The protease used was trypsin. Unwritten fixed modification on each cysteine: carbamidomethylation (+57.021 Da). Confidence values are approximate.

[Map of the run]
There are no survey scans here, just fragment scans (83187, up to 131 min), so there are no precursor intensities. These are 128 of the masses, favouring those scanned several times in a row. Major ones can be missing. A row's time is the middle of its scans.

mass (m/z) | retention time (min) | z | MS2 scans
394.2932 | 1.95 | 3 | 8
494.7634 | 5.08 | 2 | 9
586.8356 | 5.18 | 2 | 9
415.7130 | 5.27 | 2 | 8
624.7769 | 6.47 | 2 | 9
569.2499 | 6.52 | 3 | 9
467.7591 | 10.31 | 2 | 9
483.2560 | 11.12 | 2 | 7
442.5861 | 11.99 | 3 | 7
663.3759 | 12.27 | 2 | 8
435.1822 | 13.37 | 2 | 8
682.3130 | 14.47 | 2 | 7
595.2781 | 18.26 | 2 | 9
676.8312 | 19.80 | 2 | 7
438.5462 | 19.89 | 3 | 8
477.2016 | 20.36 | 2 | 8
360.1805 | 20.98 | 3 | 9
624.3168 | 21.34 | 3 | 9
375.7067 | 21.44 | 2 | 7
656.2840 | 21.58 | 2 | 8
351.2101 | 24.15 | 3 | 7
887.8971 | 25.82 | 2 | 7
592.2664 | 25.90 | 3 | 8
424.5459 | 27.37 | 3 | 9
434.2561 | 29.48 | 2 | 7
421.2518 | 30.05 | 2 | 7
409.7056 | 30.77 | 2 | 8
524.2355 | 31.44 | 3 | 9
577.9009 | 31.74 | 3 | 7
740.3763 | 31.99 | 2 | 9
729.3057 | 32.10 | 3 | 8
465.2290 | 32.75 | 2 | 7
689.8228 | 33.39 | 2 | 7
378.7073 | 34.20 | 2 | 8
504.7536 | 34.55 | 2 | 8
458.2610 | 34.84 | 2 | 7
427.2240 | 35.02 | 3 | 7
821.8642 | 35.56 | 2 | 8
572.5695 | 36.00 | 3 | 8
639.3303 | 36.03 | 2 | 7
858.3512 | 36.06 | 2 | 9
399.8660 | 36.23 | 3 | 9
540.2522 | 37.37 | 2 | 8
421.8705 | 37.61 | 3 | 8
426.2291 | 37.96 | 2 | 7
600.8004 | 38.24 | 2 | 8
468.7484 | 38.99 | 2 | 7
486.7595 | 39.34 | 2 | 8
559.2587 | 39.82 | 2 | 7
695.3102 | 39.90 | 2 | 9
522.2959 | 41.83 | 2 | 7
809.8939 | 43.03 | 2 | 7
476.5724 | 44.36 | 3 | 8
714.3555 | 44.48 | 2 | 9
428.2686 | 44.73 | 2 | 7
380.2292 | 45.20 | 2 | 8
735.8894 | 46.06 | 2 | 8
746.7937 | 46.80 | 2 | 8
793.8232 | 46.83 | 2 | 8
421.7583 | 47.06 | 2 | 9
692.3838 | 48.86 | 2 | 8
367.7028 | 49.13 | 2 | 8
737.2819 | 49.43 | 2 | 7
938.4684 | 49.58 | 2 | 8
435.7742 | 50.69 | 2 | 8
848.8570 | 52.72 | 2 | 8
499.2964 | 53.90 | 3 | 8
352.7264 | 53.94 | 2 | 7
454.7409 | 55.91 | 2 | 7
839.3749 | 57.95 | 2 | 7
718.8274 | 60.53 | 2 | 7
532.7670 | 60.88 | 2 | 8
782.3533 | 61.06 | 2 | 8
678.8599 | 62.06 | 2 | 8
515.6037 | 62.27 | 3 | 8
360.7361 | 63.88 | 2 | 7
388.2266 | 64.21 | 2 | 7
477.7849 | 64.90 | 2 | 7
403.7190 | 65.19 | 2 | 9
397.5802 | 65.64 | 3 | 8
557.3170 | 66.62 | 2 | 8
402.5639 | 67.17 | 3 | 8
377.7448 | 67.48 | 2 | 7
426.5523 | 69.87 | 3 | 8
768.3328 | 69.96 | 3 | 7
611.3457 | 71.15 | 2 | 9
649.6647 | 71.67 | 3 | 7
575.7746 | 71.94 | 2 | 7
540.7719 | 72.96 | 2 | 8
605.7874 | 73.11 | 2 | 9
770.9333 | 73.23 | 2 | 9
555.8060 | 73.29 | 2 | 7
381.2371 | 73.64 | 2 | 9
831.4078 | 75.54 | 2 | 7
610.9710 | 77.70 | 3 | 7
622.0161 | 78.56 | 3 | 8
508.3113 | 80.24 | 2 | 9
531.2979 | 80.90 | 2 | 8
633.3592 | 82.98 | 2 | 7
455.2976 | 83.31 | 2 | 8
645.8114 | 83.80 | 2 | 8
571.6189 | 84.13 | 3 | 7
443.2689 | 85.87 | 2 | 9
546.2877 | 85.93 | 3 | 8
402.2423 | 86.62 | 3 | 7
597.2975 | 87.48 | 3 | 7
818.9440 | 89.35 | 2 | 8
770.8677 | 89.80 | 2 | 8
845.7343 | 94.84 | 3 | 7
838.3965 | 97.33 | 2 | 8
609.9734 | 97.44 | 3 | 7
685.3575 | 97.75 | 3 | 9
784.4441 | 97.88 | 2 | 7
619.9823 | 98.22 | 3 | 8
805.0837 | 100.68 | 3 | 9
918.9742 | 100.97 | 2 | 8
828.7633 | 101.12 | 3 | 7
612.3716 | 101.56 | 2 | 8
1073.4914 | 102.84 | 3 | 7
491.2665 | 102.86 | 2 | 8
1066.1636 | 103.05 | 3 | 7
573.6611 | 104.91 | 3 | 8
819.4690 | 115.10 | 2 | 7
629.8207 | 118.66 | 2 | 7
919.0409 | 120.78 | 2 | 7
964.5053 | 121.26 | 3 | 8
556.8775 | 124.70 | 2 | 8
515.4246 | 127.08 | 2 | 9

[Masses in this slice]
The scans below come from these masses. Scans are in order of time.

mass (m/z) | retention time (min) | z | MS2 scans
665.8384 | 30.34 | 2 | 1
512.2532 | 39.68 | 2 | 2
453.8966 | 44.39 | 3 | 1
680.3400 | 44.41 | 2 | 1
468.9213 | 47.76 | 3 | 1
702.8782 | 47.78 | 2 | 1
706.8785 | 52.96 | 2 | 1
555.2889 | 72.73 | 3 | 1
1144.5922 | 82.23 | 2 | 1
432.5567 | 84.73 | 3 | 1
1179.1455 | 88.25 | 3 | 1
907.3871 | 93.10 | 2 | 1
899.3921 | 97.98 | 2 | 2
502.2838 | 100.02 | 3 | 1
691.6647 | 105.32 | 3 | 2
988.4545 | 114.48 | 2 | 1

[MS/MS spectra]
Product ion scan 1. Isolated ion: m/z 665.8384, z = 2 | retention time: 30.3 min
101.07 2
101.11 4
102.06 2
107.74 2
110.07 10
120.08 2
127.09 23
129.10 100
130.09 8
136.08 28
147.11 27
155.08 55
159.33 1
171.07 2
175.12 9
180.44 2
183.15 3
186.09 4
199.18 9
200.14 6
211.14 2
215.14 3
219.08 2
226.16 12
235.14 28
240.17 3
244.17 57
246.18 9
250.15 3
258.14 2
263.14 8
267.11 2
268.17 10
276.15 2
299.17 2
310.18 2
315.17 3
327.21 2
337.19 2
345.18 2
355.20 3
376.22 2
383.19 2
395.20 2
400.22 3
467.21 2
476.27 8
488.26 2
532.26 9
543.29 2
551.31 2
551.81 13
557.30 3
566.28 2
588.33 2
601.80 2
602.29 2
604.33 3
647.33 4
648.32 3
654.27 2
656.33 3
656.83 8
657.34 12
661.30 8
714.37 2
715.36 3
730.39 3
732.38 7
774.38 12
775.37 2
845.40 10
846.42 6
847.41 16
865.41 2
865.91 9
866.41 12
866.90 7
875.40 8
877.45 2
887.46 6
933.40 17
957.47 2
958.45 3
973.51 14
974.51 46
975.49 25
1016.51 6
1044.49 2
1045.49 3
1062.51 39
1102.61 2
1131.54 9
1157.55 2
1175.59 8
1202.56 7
Top hit: KADEIIEHYGR
How sure: very high
Labelled peaks:
  175.12 y1
  395.20 y3
  532.26 y4
  661.30 y5
  774.38 y6
  887.46 y7
  1016.51 y8
  1131.54 y9
  566.28 y9++
  1202.56 y10
  601.80 y10++
  200.14 b2
  315.17 b3
  557.30 b5
  400.22 b7++
  101.11 a1
  656.83 precursor-H2O++
  657.34 precursor-NH3++
  102.06 imm E
  110.07 imm H
  136.08 imm Y

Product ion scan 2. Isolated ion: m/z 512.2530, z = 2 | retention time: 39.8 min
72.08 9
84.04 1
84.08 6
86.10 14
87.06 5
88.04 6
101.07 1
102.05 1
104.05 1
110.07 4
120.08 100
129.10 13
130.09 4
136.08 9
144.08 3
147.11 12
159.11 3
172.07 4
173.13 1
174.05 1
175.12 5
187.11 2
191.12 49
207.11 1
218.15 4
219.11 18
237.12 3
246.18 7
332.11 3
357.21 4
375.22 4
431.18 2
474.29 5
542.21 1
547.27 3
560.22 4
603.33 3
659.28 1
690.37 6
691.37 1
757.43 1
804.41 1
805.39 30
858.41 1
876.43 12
Top hit: no confident match

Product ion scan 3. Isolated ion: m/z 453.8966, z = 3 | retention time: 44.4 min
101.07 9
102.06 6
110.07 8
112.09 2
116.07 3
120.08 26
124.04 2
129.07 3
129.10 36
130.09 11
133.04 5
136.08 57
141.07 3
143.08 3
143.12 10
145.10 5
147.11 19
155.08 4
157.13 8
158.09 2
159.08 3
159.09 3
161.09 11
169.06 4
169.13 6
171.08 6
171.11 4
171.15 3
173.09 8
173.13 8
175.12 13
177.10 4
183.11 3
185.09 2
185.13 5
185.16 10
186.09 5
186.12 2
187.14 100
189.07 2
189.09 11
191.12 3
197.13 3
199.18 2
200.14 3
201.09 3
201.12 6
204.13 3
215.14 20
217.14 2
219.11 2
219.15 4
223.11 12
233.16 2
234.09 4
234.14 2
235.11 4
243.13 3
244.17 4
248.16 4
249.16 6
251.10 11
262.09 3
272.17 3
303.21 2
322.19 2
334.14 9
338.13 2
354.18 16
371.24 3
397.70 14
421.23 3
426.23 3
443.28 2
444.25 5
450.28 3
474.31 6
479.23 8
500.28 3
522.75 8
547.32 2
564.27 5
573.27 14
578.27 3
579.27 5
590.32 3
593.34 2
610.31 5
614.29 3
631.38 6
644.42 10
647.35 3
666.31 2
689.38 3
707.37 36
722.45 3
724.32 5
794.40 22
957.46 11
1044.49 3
Top hit: TLTSYSPCFRK
How sure: very high
Labelled peaks:
  147.11 y1
  303.21 y2
  450.28 y3
  610.31 y4
  707.37 y5
  354.18 y5++
  794.40 y6
  397.70 y6++
  957.46 y7
  479.23 y7++
  1044.49 y8
  522.75 y8++
  573.27 y9++
  215.14 b2
  129.10 y1-H2O
  130.09 y1-NH3
  564.27 y9-H2O++
  197.13 b2-H2O
  187.14 a2
  161.09 internal TS-CO
  171.08 internal TS-H2O
  185.09 internal SP
  189.09 internal TS
  223.11 internal SY-CO
  251.10 internal SY
  338.13 internal SYS
  112.09 imm R-NH3
  120.08 imm F
  133.04 imm C(cam)
  136.08 imm Y

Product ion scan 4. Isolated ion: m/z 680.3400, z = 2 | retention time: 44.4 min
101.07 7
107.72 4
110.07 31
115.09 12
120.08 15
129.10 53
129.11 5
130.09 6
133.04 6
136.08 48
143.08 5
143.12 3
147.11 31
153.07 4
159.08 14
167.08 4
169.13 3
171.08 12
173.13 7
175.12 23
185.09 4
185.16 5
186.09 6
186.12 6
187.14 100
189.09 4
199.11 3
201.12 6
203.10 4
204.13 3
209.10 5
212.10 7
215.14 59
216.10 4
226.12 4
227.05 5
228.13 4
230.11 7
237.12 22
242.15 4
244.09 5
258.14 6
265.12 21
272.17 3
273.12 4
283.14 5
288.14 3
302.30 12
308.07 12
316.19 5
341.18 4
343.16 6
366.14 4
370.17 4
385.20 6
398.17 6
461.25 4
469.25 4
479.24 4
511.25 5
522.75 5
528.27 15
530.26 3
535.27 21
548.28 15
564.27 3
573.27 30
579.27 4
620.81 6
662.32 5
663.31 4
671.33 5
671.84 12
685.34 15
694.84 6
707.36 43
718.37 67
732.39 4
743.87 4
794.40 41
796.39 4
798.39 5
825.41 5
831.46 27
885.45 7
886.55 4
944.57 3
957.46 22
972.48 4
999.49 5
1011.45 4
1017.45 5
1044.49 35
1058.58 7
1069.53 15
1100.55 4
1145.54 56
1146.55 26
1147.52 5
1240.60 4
The same neutral mass as scan 3, at another charge and at about the same time. Recurring here: that scan's y1, y5, y6, y7, y7++, y8, y8++ and y9++.
Top hit: TLTSYSPCFRK
How sure: very high
Labelled peaks:
  147.11 y1
  707.36 y5
  794.40 y6
  957.46 y7
  479.24 y7++
  1044.49 y8
  522.75 y8++
  1145.54 y9
  573.27 y9++
  215.14 b2
  316.19 b3
  129.10 y1-H2O
  130.09 y1-NH3
  564.27 y9-H2O++
  1240.60 y10-H2O
  620.81 y10-H2O++
  385.20 b4-H2O
  187.14 a2
  671.33 precursor-H2O++
  167.08 internal SP-H2O
  171.08 internal TS-H2O
  185.09 internal SP
  189.09 internal TS
  120.08 imm F
  129.11 imm R
  133.04 imm C(cam)
  136.08 imm Y

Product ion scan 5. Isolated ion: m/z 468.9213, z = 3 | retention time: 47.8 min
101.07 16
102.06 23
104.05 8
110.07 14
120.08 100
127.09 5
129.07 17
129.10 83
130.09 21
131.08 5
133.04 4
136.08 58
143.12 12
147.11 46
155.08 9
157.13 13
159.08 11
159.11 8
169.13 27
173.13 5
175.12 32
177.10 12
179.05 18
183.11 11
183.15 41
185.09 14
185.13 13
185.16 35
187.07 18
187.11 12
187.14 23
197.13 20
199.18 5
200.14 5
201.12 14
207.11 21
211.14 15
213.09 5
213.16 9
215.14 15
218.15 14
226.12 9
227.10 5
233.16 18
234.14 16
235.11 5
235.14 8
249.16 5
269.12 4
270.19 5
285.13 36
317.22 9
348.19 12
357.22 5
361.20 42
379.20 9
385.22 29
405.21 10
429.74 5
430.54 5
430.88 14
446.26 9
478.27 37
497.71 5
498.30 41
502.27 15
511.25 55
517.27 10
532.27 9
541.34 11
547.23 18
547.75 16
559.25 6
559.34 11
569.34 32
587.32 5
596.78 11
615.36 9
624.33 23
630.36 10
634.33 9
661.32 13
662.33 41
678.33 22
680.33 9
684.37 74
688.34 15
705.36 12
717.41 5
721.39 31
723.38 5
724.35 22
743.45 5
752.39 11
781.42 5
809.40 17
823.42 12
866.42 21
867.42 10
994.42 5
Top hit: REVLADPLYNSK
How sure: very high
Labelled peaks:
  147.11 y1
  234.14 y2
  348.19 y3
  511.25 y4
  624.33 y5
  721.39 y6
  361.20 y6++
  385.22 b3
  498.30 b4
  569.34 b5
  684.37 b6
  781.42 b7
  129.10 y1-H2O
  130.09 y1-NH3
  269.12 b2-NH3
  541.34 a5
  102.06 imm E
  136.08 imm Y

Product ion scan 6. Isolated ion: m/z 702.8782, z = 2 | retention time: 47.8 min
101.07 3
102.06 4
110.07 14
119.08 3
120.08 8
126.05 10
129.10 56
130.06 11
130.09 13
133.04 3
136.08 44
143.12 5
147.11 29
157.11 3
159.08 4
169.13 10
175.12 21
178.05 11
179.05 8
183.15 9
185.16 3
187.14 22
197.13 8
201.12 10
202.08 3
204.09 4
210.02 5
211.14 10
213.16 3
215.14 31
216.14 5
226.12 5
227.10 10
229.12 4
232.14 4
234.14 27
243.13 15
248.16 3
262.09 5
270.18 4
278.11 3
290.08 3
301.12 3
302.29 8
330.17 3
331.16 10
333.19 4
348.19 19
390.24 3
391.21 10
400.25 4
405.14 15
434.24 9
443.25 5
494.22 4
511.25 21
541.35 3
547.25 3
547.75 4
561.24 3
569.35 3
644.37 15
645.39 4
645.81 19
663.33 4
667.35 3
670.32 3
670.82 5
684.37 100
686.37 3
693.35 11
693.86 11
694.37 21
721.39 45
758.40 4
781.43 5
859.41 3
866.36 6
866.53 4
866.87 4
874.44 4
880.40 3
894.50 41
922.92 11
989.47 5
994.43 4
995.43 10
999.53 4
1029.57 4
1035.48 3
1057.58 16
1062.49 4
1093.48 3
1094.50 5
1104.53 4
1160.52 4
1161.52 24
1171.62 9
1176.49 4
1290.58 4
Same neutral mass as scan 5, at another charge and at about the same time. The peaks in common include scan 5's b5, b6, b7, y1, y2, y3, y4 and y6.
Top hit: REVLADPLYNSK
How sure: very high
Labelled peaks:
  147.11 y1
  234.14 y2
  348.19 y3
  511.25 y4
  721.39 y6
  569.35 b5
  684.37 b6
  781.43 b7
  391.21 b7++
  894.50 b8
  1057.58 b9
  1171.62 b10
  129.10 y1-H2O
  130.09 y1-NH3
  216.14 y2-H2O
  331.16 y3-NH3
  494.22 y4-NH3
  667.35 b6-NH3
  694.37 precursor-NH3++
  183.15 internal PL-CO
  185.16 internal VL-CO
  201.12 internal EV-CO
  202.08 internal NS
  211.14 internal PL
  213.16 internal VL
  229.12 internal EV
  278.11 internal YN
  102.06 imm E
  136.08 imm Y

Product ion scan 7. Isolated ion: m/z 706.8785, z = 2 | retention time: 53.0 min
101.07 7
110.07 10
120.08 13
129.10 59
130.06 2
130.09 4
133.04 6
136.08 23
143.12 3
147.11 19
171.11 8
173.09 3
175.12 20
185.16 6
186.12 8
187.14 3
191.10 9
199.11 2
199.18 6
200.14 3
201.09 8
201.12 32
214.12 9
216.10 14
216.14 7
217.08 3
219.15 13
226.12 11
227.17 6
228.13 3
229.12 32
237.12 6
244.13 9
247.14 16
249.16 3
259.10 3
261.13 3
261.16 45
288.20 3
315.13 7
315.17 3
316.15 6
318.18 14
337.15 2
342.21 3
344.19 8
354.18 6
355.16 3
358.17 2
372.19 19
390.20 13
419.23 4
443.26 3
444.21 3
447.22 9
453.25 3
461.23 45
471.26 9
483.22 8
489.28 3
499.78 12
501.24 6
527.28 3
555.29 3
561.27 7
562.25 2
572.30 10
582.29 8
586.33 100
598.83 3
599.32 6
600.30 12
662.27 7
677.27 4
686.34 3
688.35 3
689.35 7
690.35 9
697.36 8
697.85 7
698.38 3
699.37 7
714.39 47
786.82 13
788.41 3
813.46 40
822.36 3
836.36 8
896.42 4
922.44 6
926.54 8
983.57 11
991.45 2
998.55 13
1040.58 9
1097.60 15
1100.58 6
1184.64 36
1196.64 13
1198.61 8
Top hit: VESGGGLVQPGGSLR
How sure: very high
Labelled peaks:
  175.12 y1
  288.20 y2
  489.28 y5
  586.33 y6
  714.39 y7
  813.46 y8
  926.54 y9
  983.57 y10
  1040.58 y11
  1097.60 y12
  1184.64 y13
  229.12 b2
  316.15 b3
  600.30 b7
  699.37 b8
  697.36 y7-NH3
  355.16 b4-H2O
  582.29 b7-H2O
  201.12 a2
  572.30 a7
  228.13 internal GGL
  259.10 internal SGGG
  315.17 internal GGSL
  101.07 imm Q

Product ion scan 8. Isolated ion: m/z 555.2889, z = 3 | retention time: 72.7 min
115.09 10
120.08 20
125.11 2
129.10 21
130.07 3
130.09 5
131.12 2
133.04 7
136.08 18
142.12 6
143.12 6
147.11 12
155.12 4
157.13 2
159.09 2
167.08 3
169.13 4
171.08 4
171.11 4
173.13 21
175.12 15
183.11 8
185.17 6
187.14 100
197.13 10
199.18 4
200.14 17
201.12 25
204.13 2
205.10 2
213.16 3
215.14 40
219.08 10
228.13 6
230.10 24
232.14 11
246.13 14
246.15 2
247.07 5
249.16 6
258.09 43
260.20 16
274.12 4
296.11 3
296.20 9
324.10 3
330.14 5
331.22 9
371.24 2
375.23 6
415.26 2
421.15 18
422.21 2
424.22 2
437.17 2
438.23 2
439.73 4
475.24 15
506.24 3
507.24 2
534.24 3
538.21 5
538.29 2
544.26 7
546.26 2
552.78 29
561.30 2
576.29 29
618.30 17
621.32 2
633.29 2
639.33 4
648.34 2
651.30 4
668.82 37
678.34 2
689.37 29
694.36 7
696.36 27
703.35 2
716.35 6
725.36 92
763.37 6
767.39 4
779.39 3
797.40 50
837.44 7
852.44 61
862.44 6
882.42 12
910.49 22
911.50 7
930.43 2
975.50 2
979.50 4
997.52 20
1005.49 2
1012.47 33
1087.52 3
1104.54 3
Top hit: TILTMPETMSVERR
How sure: very high
Labelled peaks:
  175.12 y1
  331.22 y2
  439.73 y7++
  1104.54 y9
  552.78 y9++
  618.30 y10++
  668.82 y11++
  725.36 y12++
  215.14 b2
  544.26 y9-NH3++
  716.35 y12-H2O++
  197.13 b2-H2O
  1087.52 b10-H2O
  187.14 a2
Further peaks fit a co-eluting peptide: LSITGTYDLK/2 at m/z 555.81, with y1 147.11, b2 201.12, y2 260.20, y3 375.23, b4 415.26, y5 639.33, y6 696.36, y7 797.40, y8 910.49, y9 997.52

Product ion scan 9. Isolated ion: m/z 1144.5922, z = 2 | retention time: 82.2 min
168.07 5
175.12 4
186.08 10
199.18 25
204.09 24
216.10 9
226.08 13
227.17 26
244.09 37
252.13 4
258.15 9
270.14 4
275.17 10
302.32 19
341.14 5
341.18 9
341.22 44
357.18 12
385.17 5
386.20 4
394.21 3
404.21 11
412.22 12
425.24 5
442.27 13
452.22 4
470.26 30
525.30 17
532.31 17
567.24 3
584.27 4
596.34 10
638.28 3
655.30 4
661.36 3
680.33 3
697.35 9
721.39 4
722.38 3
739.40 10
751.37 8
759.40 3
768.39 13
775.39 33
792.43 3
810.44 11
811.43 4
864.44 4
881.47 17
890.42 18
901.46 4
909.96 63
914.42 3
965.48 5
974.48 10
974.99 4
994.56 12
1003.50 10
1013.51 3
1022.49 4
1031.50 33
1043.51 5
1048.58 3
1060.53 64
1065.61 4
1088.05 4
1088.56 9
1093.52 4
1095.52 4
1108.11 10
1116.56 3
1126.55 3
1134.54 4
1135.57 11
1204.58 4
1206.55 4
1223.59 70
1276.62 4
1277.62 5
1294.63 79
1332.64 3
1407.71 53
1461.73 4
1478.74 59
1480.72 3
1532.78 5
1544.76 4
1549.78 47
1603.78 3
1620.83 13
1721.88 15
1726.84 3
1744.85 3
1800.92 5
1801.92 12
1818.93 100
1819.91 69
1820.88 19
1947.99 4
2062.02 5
Top hit: IINEPTAAALAYGLDNEKEQK
How sure: very high
Labelled peaks:
  275.17 y2
  404.21 y3
  532.31 y4
  661.36 y5
  775.39 y6
  890.42 y7
  1003.50 y8
  1060.53 y9
  1223.59 y10
  1294.63 y11
  1407.71 y12
  1478.74 y13
  1549.78 y14
  1620.83 y15
  1721.88 y16
  1818.93 y17
  909.96 y17++
  1947.99 y18
  974.48 y18++
  2062.02 y19
  1031.50 y19++
  1088.05 y20++
  227.17 b2
  341.22 b3
  470.26 b4
  739.40 b7
  810.44 b8
  881.47 b9
  994.56 b10
  1065.61 b11
  258.15 y2-NH3
  386.20 y3-H2O
  1043.51 y9-NH3
  1206.55 y10-NH3
  1276.62 y11-H2O
  1277.62 y11-NH3
  1461.73 y13-NH3
  1603.78 y15-NH3
  1800.92 y17-H2O
  1801.92 y17-NH3
  901.46 y17-NH3++
  965.48 y18-H2O++
  721.39 b7-H2O
  722.38 b7-NH3
  792.43 b8-H2O
  864.44 b9-NH3
  1048.58 b11-NH3
  199.18 a2
  442.27 a4
  1135.57 precursor-H2O++
  216.10 internal NE-CO
  226.08 internal NE-H2O
  244.09 internal NE
  252.13 internal PTA-H2O
  270.14 internal PTA
  341.18 internal PTAA
  357.18 internal INE
  412.22 internal PTAAA
  525.30 internal PTAAAL
  1088.56 y20++ 13C

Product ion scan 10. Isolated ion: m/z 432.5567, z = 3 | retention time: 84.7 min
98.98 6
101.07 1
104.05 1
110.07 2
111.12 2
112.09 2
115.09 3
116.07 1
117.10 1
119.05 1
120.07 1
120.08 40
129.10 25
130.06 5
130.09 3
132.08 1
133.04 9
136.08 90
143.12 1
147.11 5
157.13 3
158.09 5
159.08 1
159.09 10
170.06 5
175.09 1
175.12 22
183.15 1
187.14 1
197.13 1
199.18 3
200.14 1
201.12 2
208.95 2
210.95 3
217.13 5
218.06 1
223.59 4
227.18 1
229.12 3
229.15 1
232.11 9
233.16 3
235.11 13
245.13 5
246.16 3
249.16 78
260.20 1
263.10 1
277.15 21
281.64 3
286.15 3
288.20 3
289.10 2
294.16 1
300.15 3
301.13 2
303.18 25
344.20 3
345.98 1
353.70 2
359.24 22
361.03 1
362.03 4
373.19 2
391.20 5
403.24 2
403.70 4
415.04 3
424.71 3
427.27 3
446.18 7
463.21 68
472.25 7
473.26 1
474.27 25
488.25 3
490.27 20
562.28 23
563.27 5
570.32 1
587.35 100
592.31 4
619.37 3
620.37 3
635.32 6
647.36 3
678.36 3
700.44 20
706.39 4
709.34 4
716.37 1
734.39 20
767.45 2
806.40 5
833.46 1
Top hit: DFKVPFVCGAR
How sure: very high
Labelled peaks:
  175.12 y1
  246.16 y2
  303.18 y3
  463.21 y4
  232.11 y4++
  562.28 y5
  281.64 y5++
  709.34 y6
  806.40 y7
  403.70 y7++
  263.10 b2
  391.20 b3
  490.27 b4
  294.16 b5++
  734.39 b6
  158.09 y1-NH3
  286.15 y3-NH3
  446.18 y4-NH3
  223.59 y4-NH3++
  373.19 b3-H2O
  716.37 b6-H2O
  235.11 a2
  706.39 a6
  289.10 internal CGA
  344.20 internal VPF
  112.09 imm R-NH3
  120.08 imm F
  133.04 imm C(cam)

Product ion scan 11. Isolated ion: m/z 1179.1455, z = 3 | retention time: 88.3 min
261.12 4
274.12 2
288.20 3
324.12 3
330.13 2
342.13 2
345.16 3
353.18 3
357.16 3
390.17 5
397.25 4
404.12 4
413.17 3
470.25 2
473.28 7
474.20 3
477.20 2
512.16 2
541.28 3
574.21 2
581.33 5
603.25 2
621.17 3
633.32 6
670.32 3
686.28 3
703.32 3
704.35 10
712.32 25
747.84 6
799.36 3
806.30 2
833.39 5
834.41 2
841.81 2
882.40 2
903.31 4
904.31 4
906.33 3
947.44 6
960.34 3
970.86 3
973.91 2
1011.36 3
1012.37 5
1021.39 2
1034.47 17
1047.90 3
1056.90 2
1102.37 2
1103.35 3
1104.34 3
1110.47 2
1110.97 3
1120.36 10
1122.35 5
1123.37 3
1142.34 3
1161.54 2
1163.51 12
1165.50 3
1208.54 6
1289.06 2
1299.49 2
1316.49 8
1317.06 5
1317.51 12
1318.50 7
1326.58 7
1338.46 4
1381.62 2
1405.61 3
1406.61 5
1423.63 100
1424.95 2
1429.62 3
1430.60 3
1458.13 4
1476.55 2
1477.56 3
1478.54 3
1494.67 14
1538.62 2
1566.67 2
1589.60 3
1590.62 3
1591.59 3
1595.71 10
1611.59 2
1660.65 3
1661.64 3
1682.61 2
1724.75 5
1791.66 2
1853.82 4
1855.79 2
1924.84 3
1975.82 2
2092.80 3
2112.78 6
Top hit: GCGEGCGPQGCPVCLAEETAPYESNEACGQLR with a sodium ion in place of a proton (+21.982 Da) (unlocalised)
How sure: high
Labelled peaks:
  288.20 y2
  473.28 y4
  633.32 y5
  704.35 y6
  833.39 y7
  947.44 y8
  1034.47 y9
  1163.51 y10
  1326.58 y11
  1423.63 y12
  712.32 y12++
  1494.67 y13
  747.84 y13++
  1595.71 y14
  1724.75 y15
  973.91 y17++
  1110.47 y19++
  1208.54 y21++
  1317.06 y23++
  1429.62 y25++
  1458.13 y26++
  1566.67 y28++
  404.12 b4
  621.17 b6
  903.31 b9
  960.34 b10
  1120.36 b11
  1316.49 b13
  1589.60 b15
  1660.65 b16
  2112.78 b20
  1405.61 y12-H2O
  1406.61 y12-NH3
  703.32 y12-H2O++
  1102.37 b11-H2O
  1103.35 b11-NH3
  261.12 internal PY
  274.12 internal CL
  345.16 internal CLA
  390.17 internal PYE
  470.25 internal PVCL
  477.20 internal PYES
  541.28 internal PVCLA
  904.31 b9 13C
  1110.97 y19++ 13C

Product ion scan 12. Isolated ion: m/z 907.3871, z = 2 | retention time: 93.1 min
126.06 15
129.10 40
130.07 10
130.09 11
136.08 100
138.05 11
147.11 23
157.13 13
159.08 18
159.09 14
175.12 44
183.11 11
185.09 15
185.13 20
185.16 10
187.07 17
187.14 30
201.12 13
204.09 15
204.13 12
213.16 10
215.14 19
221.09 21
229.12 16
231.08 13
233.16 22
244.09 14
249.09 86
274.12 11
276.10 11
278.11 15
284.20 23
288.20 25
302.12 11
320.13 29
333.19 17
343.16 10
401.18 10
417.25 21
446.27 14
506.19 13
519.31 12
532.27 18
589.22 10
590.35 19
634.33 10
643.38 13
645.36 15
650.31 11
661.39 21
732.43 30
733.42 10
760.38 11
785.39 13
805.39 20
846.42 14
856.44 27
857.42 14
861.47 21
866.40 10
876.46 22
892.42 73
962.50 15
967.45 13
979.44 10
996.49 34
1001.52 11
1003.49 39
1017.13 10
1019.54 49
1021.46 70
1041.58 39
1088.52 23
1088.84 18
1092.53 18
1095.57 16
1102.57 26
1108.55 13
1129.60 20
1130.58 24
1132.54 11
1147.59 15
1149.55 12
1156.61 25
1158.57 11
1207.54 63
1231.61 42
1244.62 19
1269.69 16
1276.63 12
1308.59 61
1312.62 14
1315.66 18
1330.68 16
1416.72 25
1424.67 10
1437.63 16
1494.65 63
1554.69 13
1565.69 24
Top hit: M[Oxidation]TAGETWESCLDEIR
How sure: very high
Labelled peaks:
  175.12 y1
  288.20 y2
  417.25 y3
  532.27 y4
  645.36 y5
  805.39 y6
  892.42 y7
  1021.46 y8
  1207.54 y9
  1308.59 y10
  1437.63 y11
  1494.65 y12
  1565.69 y13
  249.09 b2
  320.13 b3
  506.19 b5
  185.09 b2-CH4SO
  231.08 b2-H2O
  302.12 b3-H2O
  589.22 b6-H2O
  221.09 a2
  159.09 imm W

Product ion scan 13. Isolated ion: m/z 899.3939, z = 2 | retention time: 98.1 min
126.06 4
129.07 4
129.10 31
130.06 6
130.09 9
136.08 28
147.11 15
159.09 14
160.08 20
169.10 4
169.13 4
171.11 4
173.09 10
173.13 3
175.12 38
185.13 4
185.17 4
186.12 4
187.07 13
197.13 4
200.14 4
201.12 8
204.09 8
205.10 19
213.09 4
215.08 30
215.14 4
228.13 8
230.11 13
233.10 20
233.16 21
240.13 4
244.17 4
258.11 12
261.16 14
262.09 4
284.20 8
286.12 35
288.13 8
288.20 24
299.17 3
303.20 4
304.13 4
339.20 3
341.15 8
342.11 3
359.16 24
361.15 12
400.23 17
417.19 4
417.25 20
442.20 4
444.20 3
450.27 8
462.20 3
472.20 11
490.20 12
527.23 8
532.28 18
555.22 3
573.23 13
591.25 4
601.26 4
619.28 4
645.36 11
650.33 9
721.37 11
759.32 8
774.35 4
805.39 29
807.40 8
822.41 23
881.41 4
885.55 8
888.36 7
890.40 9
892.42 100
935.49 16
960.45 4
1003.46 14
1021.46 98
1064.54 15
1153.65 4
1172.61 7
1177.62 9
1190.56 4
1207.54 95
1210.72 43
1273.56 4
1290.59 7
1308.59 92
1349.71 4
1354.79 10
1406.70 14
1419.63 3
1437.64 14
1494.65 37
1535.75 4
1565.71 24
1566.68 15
Relative to scan 12, the neutral mass is about 15.99 Da lighter. Recurring here: scan 12's y6, y7, y8, y9, y10, y11, y12 and y13. Shifted by that mass: that scan's b3 to 304.13, b5 to 490.20.
Top hit: MTAGETWESCLDEIR
How sure: very high
Labelled peaks:
  175.12 y1
  288.20 y2
  417.25 y3
  532.28 y4
  645.36 y5
  805.39 y6
  892.42 y7
  1021.46 y8
  1207.54 y9
  1308.59 y10
  1437.64 y11
  1494.65 y12
  1565.71 y13
  233.10 b2
  304.13 b3
  361.15 b4
  490.20 b5
  591.25 b6
  1003.46 y8-H2O
  1290.59 y10-H2O
  1419.63 y11-H2O
  774.35 y13-H2O++
  215.08 b2-H2O
  286.12 b3-H2O
  573.23 b6-H2O
  759.32 b7-H2O
  888.36 b8-H2O
  205.10 a2
  462.20 a5
  129.07 internal AG
  173.09 internal TA
  187.07 internal GE
  230.11 internal TAG
  258.11 internal AGE
  359.16 internal TAGE
  159.09 imm W

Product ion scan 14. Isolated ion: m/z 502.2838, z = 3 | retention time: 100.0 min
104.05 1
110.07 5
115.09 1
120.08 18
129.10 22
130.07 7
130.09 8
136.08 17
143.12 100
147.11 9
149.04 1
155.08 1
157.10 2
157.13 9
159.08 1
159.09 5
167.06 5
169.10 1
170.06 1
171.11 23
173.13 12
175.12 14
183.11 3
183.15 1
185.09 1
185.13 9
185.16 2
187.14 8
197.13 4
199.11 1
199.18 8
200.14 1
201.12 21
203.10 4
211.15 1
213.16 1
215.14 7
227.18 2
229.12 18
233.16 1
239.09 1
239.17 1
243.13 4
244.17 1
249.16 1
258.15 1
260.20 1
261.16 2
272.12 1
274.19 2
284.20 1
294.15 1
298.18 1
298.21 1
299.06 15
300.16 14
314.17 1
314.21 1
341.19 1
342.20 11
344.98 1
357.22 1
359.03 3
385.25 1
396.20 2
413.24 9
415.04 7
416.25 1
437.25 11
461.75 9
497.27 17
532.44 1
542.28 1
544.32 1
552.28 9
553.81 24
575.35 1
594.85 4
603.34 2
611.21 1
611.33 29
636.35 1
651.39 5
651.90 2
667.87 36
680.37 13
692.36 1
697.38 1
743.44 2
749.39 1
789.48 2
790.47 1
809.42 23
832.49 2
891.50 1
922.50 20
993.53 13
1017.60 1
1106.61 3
Top hit: GLLDLALEKDYVR
How sure: very high
Labelled peaks:
  175.12 y1
  274.19 y2
  437.25 y3
  552.28 y4
  680.37 y5
  809.42 y6
  922.50 y7
  461.75 y7++
  993.53 y8
  497.27 y8++
  553.81 y9++
  611.33 y10++
  667.87 y11++
  171.11 b2
  284.20 b3
  396.20 y6-H2O++
  143.12 a2
  157.13 internal LA-CO
  185.13 internal LA
  199.18 internal LL-CO
  201.12 internal LD-CO
  215.14 internal LE-CO
  227.18 internal LL
  229.12 internal LD
  243.13 internal LE
  258.15 internal EK
  298.21 internal LAL
  300.16 internal DLA
  314.17 internal ALE
  342.20 internal LLD
  413.24 internal LDLA
  136.08 imm Y

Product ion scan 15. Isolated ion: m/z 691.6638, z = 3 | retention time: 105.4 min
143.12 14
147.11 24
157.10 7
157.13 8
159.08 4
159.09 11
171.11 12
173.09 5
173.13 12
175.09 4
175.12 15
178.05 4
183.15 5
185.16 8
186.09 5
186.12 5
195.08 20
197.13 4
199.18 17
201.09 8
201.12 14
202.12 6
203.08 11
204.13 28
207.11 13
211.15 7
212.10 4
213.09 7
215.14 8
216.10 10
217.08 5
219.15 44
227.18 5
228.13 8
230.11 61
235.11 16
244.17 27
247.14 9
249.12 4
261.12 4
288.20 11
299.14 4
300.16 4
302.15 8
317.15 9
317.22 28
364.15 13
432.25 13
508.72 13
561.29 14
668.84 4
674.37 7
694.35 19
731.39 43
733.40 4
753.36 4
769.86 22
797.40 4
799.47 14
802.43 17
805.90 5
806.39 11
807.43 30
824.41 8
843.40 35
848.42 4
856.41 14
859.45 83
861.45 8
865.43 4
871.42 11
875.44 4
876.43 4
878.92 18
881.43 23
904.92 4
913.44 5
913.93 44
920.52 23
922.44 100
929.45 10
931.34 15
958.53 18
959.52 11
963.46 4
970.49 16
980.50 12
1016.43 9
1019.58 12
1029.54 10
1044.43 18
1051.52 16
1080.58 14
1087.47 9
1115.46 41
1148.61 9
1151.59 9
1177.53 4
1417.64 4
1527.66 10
Top hit: TQSAFSDDGLAVGAGLEDLGK and a sodium ion in place of a proton (+21.982 Da), position not fixed by the fragments
How sure: high
Labelled peaks:
  147.11 y1
  204.13 y2
  317.22 y3
  432.25 y4
  561.29 y5
  674.37 y6
  731.39 y7
  802.43 y8
  859.45 y9
  958.53 y10
  1029.54 y11
  668.84 y14++
  769.86 y16++
  843.40 y17++
  878.92 y18++
  922.44 y19++
  230.11 b2
  317.15 b3
  931.34 b9
  1044.43 b10
  1115.46 b11
  186.12 y2-H2O
  913.44 y19-H2O++
  913.93 y19-NH3++
  212.10 b2-H2O
  213.09 b2-NH3
  299.14 b3-H2O
  202.12 a2
  1016.43 a10
  1087.47 a11
  143.12 internal GL-CO
  157.10 internal VG
  159.08 internal SA
  171.11 internal GL
  186.09 internal GAG
  207.11 internal FS-CO
  216.10 internal QS
  228.13 internal AVG
  235.11 internal FS
  300.16 internal GLE

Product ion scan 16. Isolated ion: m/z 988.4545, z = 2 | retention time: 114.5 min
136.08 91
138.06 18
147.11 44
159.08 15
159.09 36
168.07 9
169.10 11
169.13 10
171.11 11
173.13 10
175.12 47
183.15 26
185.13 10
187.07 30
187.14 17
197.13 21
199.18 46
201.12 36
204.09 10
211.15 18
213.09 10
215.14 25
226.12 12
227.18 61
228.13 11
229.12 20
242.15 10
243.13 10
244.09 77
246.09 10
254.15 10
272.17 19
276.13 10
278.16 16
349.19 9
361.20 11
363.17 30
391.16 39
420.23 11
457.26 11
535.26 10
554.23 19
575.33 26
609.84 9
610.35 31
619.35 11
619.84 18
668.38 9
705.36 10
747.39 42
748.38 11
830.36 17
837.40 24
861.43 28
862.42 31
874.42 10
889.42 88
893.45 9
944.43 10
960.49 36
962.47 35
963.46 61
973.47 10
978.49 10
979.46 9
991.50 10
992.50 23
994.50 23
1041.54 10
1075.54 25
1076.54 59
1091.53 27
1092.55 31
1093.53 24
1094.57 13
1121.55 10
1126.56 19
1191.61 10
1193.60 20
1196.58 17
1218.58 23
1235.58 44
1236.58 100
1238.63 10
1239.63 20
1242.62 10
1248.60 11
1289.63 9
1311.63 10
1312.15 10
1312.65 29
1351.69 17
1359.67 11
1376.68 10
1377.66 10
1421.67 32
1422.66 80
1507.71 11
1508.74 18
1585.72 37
Top hit: no peptide assigned

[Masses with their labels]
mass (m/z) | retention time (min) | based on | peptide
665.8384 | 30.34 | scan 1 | KADEIIEHYGR
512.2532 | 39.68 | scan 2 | unknown
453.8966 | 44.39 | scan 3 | TLTSYSPCFRK
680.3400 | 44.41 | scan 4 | TLTSYSPCFRK
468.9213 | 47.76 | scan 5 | REVLADPLYNSK
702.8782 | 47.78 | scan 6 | REVLADPLYNSK
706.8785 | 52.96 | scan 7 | VESGGGLVQPGGSLR
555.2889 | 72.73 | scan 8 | TILTMPETMSVERR
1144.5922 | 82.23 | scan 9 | IINEPTAAALAYGLDNEKEQK
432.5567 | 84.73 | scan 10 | DFKVPFVCGAR
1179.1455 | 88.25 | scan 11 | GCGEGCGPQGCPVCLAEETAPYESNEACGQLR + a sodium ion in place of a proton (+21.982 Da) (site open)
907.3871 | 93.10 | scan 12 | M[Oxidation]TAGETWESCLDEIR
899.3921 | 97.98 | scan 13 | MTAGETWESCLDEIR
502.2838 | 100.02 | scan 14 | GLLDLALEKDYVR
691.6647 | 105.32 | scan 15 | TQSAFSDDGLAVGAGLEDLGK with a sodium ion in place of a proton (+21.982 Da); the site is not settled
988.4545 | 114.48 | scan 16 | unknown